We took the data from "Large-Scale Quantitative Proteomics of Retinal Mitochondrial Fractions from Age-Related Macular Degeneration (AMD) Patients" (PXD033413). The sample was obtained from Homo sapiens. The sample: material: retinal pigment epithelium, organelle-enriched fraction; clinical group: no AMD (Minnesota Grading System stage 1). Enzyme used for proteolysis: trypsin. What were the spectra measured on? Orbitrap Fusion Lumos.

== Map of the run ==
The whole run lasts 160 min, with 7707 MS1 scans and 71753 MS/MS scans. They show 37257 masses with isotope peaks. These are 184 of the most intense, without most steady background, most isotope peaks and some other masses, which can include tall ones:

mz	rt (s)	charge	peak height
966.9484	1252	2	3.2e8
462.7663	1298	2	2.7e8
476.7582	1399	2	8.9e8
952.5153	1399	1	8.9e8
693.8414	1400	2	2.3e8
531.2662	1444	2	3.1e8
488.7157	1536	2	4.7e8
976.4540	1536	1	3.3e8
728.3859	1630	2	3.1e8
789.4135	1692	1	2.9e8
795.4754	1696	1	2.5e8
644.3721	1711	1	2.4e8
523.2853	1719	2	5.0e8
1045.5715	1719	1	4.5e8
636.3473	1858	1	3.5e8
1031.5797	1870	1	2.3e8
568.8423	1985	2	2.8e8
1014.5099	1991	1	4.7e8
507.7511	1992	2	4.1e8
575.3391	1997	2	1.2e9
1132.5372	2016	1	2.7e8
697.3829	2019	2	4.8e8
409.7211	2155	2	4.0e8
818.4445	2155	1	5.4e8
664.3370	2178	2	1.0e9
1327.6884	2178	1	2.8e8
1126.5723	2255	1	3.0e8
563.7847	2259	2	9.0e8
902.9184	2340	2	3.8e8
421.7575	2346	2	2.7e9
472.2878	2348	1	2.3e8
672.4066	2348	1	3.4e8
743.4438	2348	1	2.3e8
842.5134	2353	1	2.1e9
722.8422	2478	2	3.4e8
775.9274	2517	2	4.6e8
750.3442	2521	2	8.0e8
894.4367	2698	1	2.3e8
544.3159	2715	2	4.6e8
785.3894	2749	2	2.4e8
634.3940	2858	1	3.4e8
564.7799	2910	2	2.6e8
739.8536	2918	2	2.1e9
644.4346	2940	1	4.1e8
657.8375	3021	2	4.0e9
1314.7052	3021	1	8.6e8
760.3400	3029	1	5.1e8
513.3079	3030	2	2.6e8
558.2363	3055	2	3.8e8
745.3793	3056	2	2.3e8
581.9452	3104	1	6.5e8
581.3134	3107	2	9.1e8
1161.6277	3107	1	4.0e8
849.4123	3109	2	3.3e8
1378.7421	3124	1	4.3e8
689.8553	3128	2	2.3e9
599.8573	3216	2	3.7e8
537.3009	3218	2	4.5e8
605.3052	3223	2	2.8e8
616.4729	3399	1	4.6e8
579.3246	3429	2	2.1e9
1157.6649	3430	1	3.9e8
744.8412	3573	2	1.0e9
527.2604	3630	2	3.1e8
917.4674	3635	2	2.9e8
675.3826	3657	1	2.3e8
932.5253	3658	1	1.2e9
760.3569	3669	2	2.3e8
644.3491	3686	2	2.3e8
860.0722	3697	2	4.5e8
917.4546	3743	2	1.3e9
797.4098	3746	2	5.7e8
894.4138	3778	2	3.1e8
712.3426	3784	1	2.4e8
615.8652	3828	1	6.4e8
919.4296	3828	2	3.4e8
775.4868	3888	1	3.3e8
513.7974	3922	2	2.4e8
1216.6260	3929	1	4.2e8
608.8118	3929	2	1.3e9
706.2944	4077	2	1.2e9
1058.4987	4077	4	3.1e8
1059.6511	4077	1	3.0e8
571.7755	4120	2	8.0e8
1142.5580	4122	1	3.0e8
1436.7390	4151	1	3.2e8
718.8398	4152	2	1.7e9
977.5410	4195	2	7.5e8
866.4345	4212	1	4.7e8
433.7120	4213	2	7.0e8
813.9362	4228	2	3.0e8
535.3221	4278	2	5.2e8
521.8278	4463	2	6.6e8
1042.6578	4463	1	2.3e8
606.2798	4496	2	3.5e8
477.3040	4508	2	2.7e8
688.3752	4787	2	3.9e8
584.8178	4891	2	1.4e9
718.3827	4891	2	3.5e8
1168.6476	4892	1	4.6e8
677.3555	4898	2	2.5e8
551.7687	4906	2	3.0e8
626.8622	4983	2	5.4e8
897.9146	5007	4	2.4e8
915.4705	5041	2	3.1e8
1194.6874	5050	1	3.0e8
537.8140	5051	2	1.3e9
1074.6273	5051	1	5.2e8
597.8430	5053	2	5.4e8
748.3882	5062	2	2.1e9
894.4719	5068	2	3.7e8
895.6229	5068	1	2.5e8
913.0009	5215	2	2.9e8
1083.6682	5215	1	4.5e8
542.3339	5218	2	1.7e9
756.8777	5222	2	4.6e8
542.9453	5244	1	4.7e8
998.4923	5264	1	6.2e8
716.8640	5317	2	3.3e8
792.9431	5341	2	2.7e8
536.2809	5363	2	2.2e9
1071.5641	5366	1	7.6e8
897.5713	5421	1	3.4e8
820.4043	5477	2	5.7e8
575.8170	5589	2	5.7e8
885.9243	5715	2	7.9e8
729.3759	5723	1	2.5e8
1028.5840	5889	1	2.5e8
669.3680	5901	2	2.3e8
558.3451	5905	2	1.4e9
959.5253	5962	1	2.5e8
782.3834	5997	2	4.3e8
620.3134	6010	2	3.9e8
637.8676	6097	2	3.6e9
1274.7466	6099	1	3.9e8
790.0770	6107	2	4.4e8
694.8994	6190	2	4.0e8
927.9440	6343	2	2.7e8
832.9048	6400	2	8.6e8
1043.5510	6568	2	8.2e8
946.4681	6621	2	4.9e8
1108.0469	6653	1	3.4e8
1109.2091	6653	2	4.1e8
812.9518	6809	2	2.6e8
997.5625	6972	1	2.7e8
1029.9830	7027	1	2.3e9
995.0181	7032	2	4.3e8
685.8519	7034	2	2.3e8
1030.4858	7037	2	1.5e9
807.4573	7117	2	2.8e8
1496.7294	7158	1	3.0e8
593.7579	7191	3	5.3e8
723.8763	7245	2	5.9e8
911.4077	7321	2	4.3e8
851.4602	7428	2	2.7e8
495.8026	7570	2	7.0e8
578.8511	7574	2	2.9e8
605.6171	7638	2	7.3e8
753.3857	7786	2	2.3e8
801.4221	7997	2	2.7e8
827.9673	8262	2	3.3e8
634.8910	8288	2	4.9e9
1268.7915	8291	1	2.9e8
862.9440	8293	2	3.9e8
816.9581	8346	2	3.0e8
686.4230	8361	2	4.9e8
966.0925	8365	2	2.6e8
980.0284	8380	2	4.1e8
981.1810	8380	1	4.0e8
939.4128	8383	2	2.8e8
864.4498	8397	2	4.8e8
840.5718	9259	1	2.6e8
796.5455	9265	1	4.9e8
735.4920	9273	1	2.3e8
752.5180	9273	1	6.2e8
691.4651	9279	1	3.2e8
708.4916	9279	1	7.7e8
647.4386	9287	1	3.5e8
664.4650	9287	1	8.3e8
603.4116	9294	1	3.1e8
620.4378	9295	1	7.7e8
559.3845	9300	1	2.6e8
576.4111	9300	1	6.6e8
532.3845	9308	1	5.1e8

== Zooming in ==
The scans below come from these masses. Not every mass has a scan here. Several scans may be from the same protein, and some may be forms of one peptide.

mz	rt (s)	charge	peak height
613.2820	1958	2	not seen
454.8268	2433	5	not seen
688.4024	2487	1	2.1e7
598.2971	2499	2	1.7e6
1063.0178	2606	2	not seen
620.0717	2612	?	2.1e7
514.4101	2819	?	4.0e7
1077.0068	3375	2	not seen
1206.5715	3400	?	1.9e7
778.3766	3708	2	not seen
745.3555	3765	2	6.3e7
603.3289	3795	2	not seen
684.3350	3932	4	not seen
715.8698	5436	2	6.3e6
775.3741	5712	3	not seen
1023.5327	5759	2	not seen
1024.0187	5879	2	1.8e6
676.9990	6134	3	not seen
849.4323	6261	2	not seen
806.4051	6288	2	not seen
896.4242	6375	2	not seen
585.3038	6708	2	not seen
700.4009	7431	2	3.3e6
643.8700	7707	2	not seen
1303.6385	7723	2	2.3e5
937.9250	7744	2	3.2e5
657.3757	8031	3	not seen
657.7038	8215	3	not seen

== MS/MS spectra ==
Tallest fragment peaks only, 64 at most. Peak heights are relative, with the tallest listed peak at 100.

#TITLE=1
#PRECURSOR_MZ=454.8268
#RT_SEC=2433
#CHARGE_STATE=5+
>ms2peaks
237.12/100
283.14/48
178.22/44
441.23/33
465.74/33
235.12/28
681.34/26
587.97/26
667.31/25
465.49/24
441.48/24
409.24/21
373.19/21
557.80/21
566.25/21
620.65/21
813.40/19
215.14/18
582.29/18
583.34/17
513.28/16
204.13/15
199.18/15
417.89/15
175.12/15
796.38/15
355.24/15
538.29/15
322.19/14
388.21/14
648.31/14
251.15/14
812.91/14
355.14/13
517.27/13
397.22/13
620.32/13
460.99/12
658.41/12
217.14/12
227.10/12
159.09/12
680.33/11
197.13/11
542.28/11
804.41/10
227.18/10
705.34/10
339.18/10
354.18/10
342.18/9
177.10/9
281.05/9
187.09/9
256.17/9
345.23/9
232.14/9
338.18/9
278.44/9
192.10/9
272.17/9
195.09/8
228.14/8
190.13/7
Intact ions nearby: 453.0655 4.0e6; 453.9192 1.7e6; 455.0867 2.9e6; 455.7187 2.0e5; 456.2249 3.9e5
Top hit: none found

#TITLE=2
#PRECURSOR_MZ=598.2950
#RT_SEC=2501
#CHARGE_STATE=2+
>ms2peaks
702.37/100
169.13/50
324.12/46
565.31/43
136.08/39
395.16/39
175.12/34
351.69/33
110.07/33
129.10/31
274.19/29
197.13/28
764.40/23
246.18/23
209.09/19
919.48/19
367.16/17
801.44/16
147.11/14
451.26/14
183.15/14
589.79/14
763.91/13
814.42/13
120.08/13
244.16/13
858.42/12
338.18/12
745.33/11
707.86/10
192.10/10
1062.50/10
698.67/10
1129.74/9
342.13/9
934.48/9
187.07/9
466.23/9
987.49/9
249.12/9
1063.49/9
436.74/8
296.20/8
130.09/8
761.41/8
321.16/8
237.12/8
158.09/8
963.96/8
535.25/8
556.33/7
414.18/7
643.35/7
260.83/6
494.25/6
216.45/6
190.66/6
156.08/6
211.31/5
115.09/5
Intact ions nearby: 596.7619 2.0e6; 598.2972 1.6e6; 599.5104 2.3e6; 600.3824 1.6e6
Top hit: [Gln->pyro-Glu]-QPDAVHNIYR [0.99]
Annotated peaks:
175.12 y1
338.18 y2
451.26 y3
565.31 y4
702.37 y5
351.69 y5^2
801.44 y6
436.74 y7^2
987.49 y8
494.25 y8^2
209.09 b2
324.12 b3
395.16 b4
745.33 b7
858.42 b8
158.09 y1-17
321.16 y2-17
367.16 a4
589.79 prec-17^2
187.07 int DA
110.07 immonium H
136.08 immonium Y

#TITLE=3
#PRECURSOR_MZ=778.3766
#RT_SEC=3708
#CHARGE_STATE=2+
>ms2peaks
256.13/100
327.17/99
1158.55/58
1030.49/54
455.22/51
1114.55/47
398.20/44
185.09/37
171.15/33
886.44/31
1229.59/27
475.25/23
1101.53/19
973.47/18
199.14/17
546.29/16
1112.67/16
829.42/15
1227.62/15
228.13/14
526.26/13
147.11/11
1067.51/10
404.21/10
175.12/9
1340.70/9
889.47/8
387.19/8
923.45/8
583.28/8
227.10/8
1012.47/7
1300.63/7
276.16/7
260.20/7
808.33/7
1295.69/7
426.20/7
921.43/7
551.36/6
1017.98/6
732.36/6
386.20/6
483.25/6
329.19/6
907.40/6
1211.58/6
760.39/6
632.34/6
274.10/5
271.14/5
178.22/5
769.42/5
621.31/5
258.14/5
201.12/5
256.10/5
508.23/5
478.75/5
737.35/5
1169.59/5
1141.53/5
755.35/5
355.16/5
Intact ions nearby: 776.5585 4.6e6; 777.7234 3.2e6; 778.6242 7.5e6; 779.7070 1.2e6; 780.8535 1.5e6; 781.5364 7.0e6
Top hit: [Acetyl]-AAAAAGAGSGPWAAQEK [0.99]
Annotated peaks:
147.11 y1
276.16 y2
404.21 y3
475.25 y4
546.29 y5
732.36 y6
829.42 y7
886.44 y8
973.47 y9
1030.49 y10
1101.53 y11
1158.55 y12
1229.59 y13
1300.63 y14
185.09 b2
256.13 b3
327.17 b4
398.20 b5
455.22 b6
526.26 b7
583.28 b8
258.14 y2-18
386.20 y3-18
387.19 y3-17
1141.53 y12-17
1211.58 y13-18
228.13 a3
271.14 int AAQ

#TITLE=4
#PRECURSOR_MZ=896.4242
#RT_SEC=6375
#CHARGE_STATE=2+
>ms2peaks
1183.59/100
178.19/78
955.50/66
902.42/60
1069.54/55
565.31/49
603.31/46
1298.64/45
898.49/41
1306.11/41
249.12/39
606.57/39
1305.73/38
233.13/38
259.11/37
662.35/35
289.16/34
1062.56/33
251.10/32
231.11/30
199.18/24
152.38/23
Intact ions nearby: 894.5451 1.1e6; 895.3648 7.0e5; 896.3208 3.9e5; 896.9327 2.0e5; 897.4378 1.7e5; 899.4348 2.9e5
Top hit: EFGFQNNGFSVYINR [0.90]
Annotated peaks:
289.16 y2
565.31 y4
898.49 y7
955.50 y8
1069.54 y9
1183.59 y10
259.11 b2-18
249.12 a2

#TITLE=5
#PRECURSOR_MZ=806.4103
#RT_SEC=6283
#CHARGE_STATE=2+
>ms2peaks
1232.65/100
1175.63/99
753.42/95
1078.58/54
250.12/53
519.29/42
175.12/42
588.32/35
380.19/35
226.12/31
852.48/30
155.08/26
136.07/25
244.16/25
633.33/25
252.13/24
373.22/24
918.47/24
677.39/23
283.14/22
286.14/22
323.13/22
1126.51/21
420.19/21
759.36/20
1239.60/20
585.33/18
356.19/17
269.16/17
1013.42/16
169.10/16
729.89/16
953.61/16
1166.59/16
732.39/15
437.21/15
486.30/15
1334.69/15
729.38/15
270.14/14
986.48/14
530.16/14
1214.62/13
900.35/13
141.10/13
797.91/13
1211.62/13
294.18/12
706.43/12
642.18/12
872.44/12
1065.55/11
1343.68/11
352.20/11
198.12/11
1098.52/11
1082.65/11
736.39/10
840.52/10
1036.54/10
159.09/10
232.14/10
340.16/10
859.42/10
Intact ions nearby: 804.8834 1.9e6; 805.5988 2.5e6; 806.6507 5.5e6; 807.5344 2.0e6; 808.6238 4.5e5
Top hit: C[Pyro-carbamidomethyl]DRDEIQLILPTR [0.75] / other [0.25]
Annotated peaks:
175.12 y1
373.22 y3
486.30 y4
840.52 y7
953.61 y8
1082.65 y9
677.39 y11^2
530.16 b4
900.35 b7
1013.42 b8
1126.51 b9
1239.60 b10
356.19 y3-17
642.18 b5-17
1098.52 a9

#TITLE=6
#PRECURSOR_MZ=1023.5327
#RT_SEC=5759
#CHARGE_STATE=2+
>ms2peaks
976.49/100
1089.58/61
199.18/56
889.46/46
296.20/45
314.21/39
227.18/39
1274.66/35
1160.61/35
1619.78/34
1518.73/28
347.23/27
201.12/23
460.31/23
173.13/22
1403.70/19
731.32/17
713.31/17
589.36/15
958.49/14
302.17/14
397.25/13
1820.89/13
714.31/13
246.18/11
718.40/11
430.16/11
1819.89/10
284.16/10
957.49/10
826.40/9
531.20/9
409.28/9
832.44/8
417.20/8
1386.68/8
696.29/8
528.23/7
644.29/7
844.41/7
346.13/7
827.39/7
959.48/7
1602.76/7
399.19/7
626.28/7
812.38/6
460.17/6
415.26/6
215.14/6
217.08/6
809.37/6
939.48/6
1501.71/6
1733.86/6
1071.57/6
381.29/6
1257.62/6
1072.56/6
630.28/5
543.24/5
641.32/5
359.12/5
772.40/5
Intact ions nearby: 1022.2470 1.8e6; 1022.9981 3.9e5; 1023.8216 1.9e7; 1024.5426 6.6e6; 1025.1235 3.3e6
Top hit: LISLTDENALSGNEELTVK [0.99]
Annotated peaks:
246.18 y2
347.23 y3
460.31 y4
589.36 y5
718.40 y6
832.44 y7
889.46 y8
976.49 y9
1089.58 y10
1160.61 y11
1274.66 y12
1403.70 y13
1518.73 y14
1619.78 y15
1819.89 y17
227.18 b2
314.21 b3
772.40 b7
957.49 b9
958.49 y9-18
1071.57 y10-18
1072.56 y10-17
1386.68 y13-17
1501.71 y14-17
1602.76 y15-17
296.20 b3-18
409.28 b4-18
939.48 b9-18
199.18 a2
173.13 int IS-28
201.12 int IS
215.14 int LT
217.08 int TD
284.16 int SLT-18
302.17 int SLT
346.13 int TDE
359.12 int DEN
415.26 int ISLT
417.20 int SLTD
430.16 int DENA
460.17 int TDEN
1820.89 y17+i

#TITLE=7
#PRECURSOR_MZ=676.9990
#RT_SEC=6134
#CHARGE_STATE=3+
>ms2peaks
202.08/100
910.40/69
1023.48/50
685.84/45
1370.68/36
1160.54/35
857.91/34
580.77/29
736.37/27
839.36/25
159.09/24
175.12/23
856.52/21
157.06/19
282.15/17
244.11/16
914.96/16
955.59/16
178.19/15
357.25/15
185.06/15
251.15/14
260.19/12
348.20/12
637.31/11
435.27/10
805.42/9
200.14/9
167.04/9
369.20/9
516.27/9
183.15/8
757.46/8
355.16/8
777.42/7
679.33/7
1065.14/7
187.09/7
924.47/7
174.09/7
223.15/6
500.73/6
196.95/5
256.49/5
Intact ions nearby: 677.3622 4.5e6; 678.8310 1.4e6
Top hit: SNLGWTPLHLAC[Carbamidomethyl]YFGHR [0.99]
Annotated peaks:
175.12 y1
369.20 y3
516.27 y4
679.33 y5
839.36 y6
910.40 y7
1023.48 y8
1160.54 y9
580.77 y9^2
637.31 y10^2
1370.68 y11
685.84 y11^2
736.37 y12^2
857.91 y14^2
202.08 b2
185.06 b2-17
355.16 b4-17
174.09 a2
223.15 int LH-28
244.11 int GW
251.15 int LH
348.20 int PLH
435.27 int LHLA
159.09 immonium W

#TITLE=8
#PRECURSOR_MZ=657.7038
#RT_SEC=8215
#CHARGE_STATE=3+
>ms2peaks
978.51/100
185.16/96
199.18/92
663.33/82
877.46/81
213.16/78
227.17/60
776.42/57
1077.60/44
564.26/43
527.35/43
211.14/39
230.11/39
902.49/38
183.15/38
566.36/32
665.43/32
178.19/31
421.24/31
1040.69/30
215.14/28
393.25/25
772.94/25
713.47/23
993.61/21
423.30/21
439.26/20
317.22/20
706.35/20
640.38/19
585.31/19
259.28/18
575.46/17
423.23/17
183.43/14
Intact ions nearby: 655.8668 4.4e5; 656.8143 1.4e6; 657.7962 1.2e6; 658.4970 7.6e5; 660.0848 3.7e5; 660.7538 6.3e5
Top hit: LLEPLVTQVTTLVN[Deamidated]TNSK [0.60] / LLEPLVTQVTTLVNTN[Deamidated]SK [0.35]
The peaks do not settle the modification site.
Annotated peaks (top candidate):
564.26 y5
663.33 y6
776.42 y7
877.46 y8
978.51 y9
1077.60 y10
227.17 b2
566.36 b5
665.43 b6
993.61 b9
199.18 a2
183.15 int PL-28
185.16 int LV-28
211.14 int PL
213.16 int LV
215.14 int TL
230.11 int TQ
439.26 int EPLV

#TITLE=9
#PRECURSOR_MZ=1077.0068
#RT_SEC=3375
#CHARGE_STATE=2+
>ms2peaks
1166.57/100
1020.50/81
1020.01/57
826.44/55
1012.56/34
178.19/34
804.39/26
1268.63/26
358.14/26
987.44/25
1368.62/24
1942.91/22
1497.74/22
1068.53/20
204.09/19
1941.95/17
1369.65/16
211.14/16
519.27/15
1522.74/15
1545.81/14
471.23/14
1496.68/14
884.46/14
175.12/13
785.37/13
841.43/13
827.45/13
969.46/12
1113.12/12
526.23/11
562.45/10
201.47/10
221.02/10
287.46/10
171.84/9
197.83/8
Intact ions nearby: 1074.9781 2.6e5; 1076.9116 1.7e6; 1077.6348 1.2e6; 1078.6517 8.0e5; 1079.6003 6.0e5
Top hit: IPMESVQSDPQN[Deamidated]GIHC[Carbamidomethyl]IAR [0.90]
Annotated peaks:
175.12 y1
519.27 y4
826.44 y7
1166.57 y10
1368.62 y12
1496.68 y13
1942.91 y17
211.14 b2
471.23 b4
785.37 b7
987.44 b9
358.14 int PME

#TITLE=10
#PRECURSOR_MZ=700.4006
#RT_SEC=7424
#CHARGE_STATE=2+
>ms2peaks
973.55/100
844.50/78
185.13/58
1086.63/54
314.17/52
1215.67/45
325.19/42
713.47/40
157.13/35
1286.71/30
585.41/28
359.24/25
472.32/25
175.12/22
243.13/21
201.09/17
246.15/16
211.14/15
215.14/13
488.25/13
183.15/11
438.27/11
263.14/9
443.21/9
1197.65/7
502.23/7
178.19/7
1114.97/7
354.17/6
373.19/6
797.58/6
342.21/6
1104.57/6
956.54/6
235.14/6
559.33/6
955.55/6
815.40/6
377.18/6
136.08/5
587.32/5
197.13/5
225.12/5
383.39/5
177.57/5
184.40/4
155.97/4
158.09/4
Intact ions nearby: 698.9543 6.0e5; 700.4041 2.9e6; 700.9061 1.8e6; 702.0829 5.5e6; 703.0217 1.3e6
Top hit: IAELEMQLLLAR [0.99]
Annotated peaks:
175.12 y1
246.15 y2
359.24 y3
472.32 y4
585.41 y5
713.47 y6
844.50 y7
973.55 y8
1086.63 y9
1215.67 y10
1286.71 y11
185.13 b2
314.17 b3
158.09 y1-17
342.21 y3-17
955.55 y8-18
157.13 a2
201.09 int AE
215.14 int EL-28
225.12 int EL-18
243.13 int EL
373.19 int MQL
443.21 int AELE
502.23 int LEMQ
956.54 y8-18+i

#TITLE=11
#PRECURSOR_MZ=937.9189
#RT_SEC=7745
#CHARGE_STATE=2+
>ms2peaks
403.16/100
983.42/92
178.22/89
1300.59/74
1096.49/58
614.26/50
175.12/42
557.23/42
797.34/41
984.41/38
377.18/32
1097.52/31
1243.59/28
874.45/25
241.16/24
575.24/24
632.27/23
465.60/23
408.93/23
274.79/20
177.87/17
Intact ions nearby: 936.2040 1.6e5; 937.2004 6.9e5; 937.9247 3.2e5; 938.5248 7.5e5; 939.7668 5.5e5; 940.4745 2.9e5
Top hit: [Gln->pyro-Glu]-QYQATGFLWEQYSDR [0.99]
Annotated peaks:
175.12 y1
377.18 y3
797.34 y6
983.42 y7
1096.49 y8
1243.59 y9
1300.59 y10
403.16 b3
575.24 b5
632.27 b6
557.23 b5-18
614.26 b6-18

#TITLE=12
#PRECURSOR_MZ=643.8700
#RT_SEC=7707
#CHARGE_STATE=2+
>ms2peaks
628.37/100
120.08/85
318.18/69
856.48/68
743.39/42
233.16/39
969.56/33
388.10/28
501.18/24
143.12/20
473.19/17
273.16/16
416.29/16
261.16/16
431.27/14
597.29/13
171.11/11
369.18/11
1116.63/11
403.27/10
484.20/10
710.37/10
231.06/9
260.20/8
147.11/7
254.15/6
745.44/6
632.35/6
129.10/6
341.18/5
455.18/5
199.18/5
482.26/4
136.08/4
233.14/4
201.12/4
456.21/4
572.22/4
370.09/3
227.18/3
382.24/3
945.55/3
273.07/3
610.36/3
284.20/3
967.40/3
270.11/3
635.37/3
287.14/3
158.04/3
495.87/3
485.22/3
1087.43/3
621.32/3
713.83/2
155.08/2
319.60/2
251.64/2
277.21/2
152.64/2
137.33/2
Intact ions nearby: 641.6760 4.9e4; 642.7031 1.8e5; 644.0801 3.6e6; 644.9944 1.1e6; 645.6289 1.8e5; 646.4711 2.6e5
Top hit: not identified

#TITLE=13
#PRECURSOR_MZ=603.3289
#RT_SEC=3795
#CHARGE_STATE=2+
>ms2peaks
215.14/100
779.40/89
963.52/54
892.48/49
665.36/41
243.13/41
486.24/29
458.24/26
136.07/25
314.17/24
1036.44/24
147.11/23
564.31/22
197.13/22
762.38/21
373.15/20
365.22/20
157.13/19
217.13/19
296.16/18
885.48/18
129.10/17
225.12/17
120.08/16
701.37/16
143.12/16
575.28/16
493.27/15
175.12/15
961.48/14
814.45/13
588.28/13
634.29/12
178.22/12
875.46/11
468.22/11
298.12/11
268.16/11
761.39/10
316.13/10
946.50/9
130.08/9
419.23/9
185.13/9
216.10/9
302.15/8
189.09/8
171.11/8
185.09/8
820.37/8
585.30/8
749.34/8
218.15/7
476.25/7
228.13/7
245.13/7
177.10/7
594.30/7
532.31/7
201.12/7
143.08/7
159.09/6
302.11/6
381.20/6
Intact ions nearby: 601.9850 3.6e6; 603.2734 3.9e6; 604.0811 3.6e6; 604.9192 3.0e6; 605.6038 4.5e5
Top hit: ELALNTAQFAK [0.99]
Annotated peaks:
147.11 y1
218.15 y2
365.22 y3
493.27 y4
564.31 y5
665.36 y6
779.40 y7
892.48 y8
963.52 y9
243.13 b2
314.17 b3
129.10 y1-18
130.08 y1-17
201.12 y2-17
476.25 y4-17
761.39 y7-18
762.38 y7-17
381.20 y7-18^2
875.46 y8-17
225.12 b2-18
296.16 b3-18
215.14 a2
157.13 int LA-28
185.13 int LA
216.10 int NT
228.13 int LN
120.08 immonium F

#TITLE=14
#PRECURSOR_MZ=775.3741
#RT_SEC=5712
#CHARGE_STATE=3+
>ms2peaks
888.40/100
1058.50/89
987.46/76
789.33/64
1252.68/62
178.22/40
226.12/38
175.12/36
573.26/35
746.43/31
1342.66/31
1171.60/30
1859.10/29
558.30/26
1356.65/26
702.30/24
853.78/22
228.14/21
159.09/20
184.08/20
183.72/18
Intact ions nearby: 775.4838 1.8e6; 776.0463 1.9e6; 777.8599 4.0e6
Top hit: GAEGPAALWEGNLAVVSEHC[Carbamidomethyl]TR [0.90]
Annotated peaks:
175.12 y1
573.26 y4
702.30 y5
789.33 y6
888.40 y7
987.46 y8
1058.50 y9
1171.60 y10
1342.66 y12
226.12 int GPA
228.14 int NL
159.09 immonium W

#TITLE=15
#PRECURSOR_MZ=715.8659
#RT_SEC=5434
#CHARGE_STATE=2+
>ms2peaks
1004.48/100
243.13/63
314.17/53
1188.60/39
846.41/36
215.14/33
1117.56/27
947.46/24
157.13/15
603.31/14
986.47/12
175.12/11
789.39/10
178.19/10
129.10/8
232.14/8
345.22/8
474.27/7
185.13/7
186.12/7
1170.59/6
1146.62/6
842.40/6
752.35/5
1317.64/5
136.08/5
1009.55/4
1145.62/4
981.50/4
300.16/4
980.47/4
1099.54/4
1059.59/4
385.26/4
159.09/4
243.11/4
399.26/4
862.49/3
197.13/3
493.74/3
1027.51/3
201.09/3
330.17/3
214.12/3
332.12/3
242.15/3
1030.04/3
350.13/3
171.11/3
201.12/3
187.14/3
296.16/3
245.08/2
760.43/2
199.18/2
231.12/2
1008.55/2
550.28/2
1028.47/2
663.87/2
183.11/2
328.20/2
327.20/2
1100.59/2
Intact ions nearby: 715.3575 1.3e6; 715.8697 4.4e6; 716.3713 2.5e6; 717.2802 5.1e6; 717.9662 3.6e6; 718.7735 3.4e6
Top hit: LEALGTGWEELGR [0.99]
Annotated peaks:
175.12 y1
232.14 y2
345.22 y3
474.27 y4
603.31 y5
789.39 y6
846.41 y7
947.46 y8
1004.48 y9
1117.56 y10
1188.60 y11
1317.64 y12
243.13 b2
314.17 b3
986.47 y9-18
493.74 y9-18^2
550.28 y10-18^2
1170.59 y11-18
296.16 b3-18
215.14 a2
171.11 int LG
201.09 int EA
242.15 int ALG
159.09 immonium W
Likely also present: ALDEYYDKHFTEFVPLR (3+), giving b2 185.13, b3 300.16, y3 385.26, y8 1008.55, y9 1145.62

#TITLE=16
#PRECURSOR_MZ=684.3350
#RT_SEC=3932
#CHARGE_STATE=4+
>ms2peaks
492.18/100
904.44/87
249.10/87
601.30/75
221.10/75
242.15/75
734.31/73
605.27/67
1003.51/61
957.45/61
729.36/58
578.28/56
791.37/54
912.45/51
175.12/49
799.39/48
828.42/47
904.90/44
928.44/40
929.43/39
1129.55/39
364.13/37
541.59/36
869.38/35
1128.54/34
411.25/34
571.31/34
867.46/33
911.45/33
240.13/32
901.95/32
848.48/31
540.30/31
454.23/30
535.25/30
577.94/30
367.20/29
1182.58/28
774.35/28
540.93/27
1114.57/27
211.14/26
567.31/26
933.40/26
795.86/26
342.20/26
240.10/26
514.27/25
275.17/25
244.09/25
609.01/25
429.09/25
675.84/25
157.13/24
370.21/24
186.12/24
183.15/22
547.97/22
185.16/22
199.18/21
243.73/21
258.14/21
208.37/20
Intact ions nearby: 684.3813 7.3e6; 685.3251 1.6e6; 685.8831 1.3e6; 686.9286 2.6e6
Top hit: [Gln->pyro-Glu]-QHDQLEAQKLEYHQVIQQMEQK [0.99]
Annotated peaks:
275.17 y2
535.25 y4
791.37 y6
904.44 y7
1003.51 y8
249.10 b2
364.13 b3
492.18 b4
605.27 b5
734.31 b6
933.40 b8
577.94 b14^3
258.14 y2-17
774.35 y6-17
1114.57 y9-17
828.42 y13-18^2
221.10 a2
370.21 int IQQ

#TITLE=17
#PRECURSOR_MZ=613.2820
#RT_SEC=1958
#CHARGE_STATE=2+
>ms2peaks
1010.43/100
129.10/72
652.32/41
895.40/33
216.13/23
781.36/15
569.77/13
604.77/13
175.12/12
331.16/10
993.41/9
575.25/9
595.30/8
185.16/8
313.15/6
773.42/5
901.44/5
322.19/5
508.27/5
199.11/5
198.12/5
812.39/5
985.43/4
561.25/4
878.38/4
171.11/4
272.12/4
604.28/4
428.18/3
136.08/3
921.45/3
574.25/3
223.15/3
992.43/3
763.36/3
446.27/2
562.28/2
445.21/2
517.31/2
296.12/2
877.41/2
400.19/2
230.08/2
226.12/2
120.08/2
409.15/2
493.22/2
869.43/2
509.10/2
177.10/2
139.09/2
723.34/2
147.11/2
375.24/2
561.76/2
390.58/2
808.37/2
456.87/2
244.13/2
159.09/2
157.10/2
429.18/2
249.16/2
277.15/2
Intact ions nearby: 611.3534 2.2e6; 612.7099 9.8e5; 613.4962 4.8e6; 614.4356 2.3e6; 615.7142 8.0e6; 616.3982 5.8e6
Top hit: SKDNEGSWFR [0.99]
Annotated peaks:
175.12 y1
322.19 y2
508.27 y3
595.30 y4
652.32 y5
781.36 y6
895.40 y7
1010.43 y8
569.77 y9^2
216.13 b2
331.16 b3
445.21 b4
574.25 b5
763.36 y6-18
878.38 y7-17
992.43 y8-18
993.41 y8-17
561.25 y9-17^2
198.12 b2-18
199.11 b2-17
313.15 b3-18
428.18 b4-17
604.28 prec-18^2
604.77 prec-17^2
230.08 int DN
244.13 int KD
120.08 immonium F
159.09 immonium W

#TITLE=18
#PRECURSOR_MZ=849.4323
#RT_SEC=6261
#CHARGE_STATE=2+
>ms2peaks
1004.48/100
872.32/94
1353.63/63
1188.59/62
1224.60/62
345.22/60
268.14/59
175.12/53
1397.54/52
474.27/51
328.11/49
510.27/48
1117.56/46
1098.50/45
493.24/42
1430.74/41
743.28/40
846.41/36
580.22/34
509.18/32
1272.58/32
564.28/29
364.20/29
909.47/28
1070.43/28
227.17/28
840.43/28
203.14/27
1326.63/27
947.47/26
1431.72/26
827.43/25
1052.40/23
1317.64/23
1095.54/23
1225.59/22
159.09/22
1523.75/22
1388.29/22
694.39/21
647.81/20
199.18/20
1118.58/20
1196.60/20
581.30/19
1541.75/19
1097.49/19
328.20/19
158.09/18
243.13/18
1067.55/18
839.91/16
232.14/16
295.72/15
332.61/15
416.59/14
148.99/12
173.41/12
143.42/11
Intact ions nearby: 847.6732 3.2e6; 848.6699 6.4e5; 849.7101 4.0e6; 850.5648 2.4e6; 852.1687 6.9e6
Compared with scan 15, the neutral mass is about 267.13 Da heavier. The peaks in common include scan 15's y3, y4, y7, y8, y9, y10, y11 and y12. Moved by the same mass: that scan's b2 to 510.27 (b4 here), b3 to 581.30 (b5 here).
Top hit: [Gln->pyro-Glu]-QRLEALGTGWEELGR [0.99]
Annotated peaks:
175.12 y1
232.14 y2
345.22 y3
474.27 y4
846.41 y7
947.47 y8
1004.48 y9
1117.56 y10
1188.59 y11
1317.64 y12
1430.74 y13
268.14 b2
510.27 b4
581.30 b5
694.39 b6
909.47 b9
1095.54 b10
1224.60 b11
1353.63 b12
1523.75 b14
158.09 y1-17
328.20 y3-17
364.20 b3-17
493.24 b4-17
564.28 b5-17
1196.60 a11
840.43 prec-18^2
243.13 int LE
159.09 immonium W

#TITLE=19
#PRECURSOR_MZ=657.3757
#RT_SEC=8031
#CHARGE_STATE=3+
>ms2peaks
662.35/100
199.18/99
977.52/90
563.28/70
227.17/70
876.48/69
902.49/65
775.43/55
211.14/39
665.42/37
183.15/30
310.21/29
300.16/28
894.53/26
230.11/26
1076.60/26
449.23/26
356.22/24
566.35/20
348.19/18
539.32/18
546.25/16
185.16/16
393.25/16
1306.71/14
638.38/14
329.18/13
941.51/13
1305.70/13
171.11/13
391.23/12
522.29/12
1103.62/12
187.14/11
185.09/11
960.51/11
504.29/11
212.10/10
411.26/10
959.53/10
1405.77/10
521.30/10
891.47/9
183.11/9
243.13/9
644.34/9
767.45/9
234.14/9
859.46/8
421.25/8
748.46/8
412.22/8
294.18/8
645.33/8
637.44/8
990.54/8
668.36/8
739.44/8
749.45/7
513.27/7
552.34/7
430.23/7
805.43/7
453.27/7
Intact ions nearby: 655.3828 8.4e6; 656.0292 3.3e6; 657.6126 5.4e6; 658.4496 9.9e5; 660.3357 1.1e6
Top hit: LLEPLVTQVTTLVNTNSK [0.90] / LLEPLVTQVTTLVNTSNK [0.05]
The fragments do not clearly separate these candidates.
Annotated peaks (top candidate):
234.14 y2
348.19 y3
449.23 y4
563.28 y5
662.35 y6
775.43 y7
876.48 y8
977.52 y9
1076.60 y10
1305.70 y12
227.17 b2
356.22 b3
453.27 b4
566.35 b5
665.42 b6
894.53 b8
546.25 y5-17
644.34 y6-18
645.33 y6-17
859.46 y8-17
430.23 y8-17^2
748.46 b7-18
199.18 a2
183.15 int PL-28
211.14 int PL
212.10 int TQ-18
230.11 int TQ
243.13 int LE
310.21 int PLV
329.18 int VTQ
411.26 int PLVT
539.32 int PLVTQ
638.38 int PLVTQV
1306.71 y12+i

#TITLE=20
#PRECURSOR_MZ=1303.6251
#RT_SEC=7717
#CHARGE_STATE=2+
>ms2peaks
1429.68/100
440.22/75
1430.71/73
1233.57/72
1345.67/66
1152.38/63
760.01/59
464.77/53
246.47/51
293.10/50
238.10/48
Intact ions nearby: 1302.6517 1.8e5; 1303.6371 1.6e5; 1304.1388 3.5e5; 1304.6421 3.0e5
Top hit: TIPLGGDC[Carbamidomethyl]TVYPVFVNEAAYYEK [0.60] / other [0.40]
Annotated peaks:
1233.57 y10
1429.68 y12
440.22 int PLGGD

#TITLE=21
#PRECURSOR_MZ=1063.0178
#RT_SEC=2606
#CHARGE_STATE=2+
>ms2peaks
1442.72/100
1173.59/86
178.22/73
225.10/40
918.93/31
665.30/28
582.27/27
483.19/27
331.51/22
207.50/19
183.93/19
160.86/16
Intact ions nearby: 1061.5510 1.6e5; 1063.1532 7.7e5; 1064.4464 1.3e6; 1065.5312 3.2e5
Top hit: SHSGNVTPTAPPYLQESSPR [0.90]
Annotated peaks:
1173.59 y10
1442.72 y13
225.10 b2
483.19 b5
582.27 b6
665.30 b7-18
918.93 b18-17^2

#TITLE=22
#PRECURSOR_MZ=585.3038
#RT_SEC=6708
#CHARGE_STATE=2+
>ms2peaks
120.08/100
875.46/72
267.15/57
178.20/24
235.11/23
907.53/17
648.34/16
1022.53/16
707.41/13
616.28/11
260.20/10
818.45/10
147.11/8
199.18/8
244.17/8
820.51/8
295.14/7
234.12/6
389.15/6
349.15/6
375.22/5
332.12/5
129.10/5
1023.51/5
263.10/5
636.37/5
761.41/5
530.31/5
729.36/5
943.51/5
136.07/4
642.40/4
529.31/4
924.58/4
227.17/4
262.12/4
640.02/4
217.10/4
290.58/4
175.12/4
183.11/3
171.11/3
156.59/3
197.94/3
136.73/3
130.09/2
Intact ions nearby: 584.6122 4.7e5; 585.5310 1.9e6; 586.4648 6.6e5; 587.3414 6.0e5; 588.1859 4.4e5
Top hit: FFGGLC[Carbamidomethyl]LDIK [0.99]
Annotated peaks:
147.11 y1
260.20 y2
375.22 y3
648.34 y5
818.45 y7
875.46 y8
1022.53 y9
295.14 b2
129.10 y1-18
130.09 y1-17
267.15 a2
171.11 int GL
262.12 int FGG
389.15 int C[Carbamidomethyl]LD
120.08 immonium F

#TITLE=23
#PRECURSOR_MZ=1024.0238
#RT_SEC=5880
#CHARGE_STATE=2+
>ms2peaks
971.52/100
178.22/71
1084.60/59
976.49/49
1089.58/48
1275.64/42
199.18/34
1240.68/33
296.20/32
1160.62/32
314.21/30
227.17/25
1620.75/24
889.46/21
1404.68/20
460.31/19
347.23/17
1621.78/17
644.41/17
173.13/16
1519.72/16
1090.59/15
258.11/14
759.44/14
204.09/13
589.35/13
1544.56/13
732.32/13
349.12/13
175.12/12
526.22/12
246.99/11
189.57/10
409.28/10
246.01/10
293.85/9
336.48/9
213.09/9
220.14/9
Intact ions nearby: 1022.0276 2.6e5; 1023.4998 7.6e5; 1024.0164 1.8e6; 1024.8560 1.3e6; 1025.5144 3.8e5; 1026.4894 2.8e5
Compared with scan 6, this peptide measures about 0.98 Da heavier. The peaks in common include scan 6's b3, y3, y4, y5, y8, y9, y10 and y11. Moved by the same mass: scan 6's y12 to 1275.64, y13 to 1404.68, y14 to 1519.72, y15 to 1620.75.
Top hit: LISLTDEN[Deamidated]ALSGNEELTVK [0.99]
Annotated peaks:
347.23 y3
460.31 y4
589.35 y5
889.46 y8
976.49 y9
1089.58 y10
1160.62 y11
1275.64 y12
1404.68 y13
1519.72 y14
1620.75 y15
227.17 b2
314.21 b3
296.20 b3-18
409.28 b4-18
199.18 a2

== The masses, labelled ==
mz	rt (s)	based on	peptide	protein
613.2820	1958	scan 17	SKDNEGSWFR	NIPSNAP1
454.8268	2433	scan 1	no label	-
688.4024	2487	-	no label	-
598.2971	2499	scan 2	[Gln->pyro-Glu]-QPDAVHNIYR	OSBPL1A
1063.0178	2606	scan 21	SHSGNVTPTAPPYLQESSPR	PIP4P2
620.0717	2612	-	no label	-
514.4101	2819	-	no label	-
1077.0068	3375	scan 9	IPMESVQSDPQN[Deamidated]GIHC[Carbamidomethyl]IAR	SLC4A5
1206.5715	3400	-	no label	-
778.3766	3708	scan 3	[Acetyl]-AAAAAGAGSGPWAAQEK	CCZ1
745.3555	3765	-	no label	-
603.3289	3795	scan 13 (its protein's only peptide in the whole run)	ELALNTAQFAK	SNX1 (rests on one peptide)
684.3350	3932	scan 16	[Gln->pyro-Glu]-QHDQLEAQKLEYHQVIQQMEQK	NUCB2
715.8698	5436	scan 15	LEALGTGWEELGR	SPTBN2
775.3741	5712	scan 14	GAEGPAALWEGNLAVVSEHC[Carbamidomethyl]TR	GUCY2D
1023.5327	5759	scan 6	LISLTDENALSGNEELTVK	HSP90B1
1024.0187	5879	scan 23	LISLTDEN[Deamidated]ALSGNEELTVK	HSP90B1
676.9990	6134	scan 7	SNLGWTPLHLAC[Carbamidomethyl]YFGHR	OSBPL1A
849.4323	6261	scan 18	[Gln->pyro-Glu]-QRLEALGTGWEELGR	SPTBN2
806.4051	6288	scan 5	C[Pyro-carbamidomethyl]DRDEIQLILPTR (uncertain)	PDE6B, if the peptide is right
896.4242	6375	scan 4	EFGFQNNGFSVYINR	NPLOC4
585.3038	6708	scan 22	FFGGLC[Carbamidomethyl]LDIK	SLC4A5
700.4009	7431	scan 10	IAELEMQLLLAR	CYP27A1
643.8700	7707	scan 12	no label	-
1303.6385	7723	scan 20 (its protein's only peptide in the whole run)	TIPLGGDC[Carbamidomethyl]TVYPVFVNEAAYYEK (uncertain)	ASPA, if the peptide is right (rests on one peptide)
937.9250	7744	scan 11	[Gln->pyro-Glu]-QYQATGFLWEQYSDR	MOGS
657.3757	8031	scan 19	LLEPLVTQVTTLVNTNSK	CTNNA1
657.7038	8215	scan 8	LLEPLVTQVTTLVN[Deamidated]TNSK (site uncertain)	CTNNA1

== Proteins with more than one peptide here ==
- Scans 2 and 7: 2 peptides of Oxysterol-binding protein-related protein 1 (OSBPL1A, Q9BXW6). These scans cover residues 45-61 and 269-278 of its 950 residues.
- Scans 9 and 22: 2 peptides of Electrogenic sodium bicarbonate cotransporter 4 (SLC4A5, Q9BY07). These scans cover residues 494-503 and 1109-1127 of its 1137 residues.
- Scans 15 and 18: 2 peptides of Spectrin beta chain, non-erythrocytic 2 (SPTBN2, O15020). These scans cover residues 1145-1159 of its 2390 residues.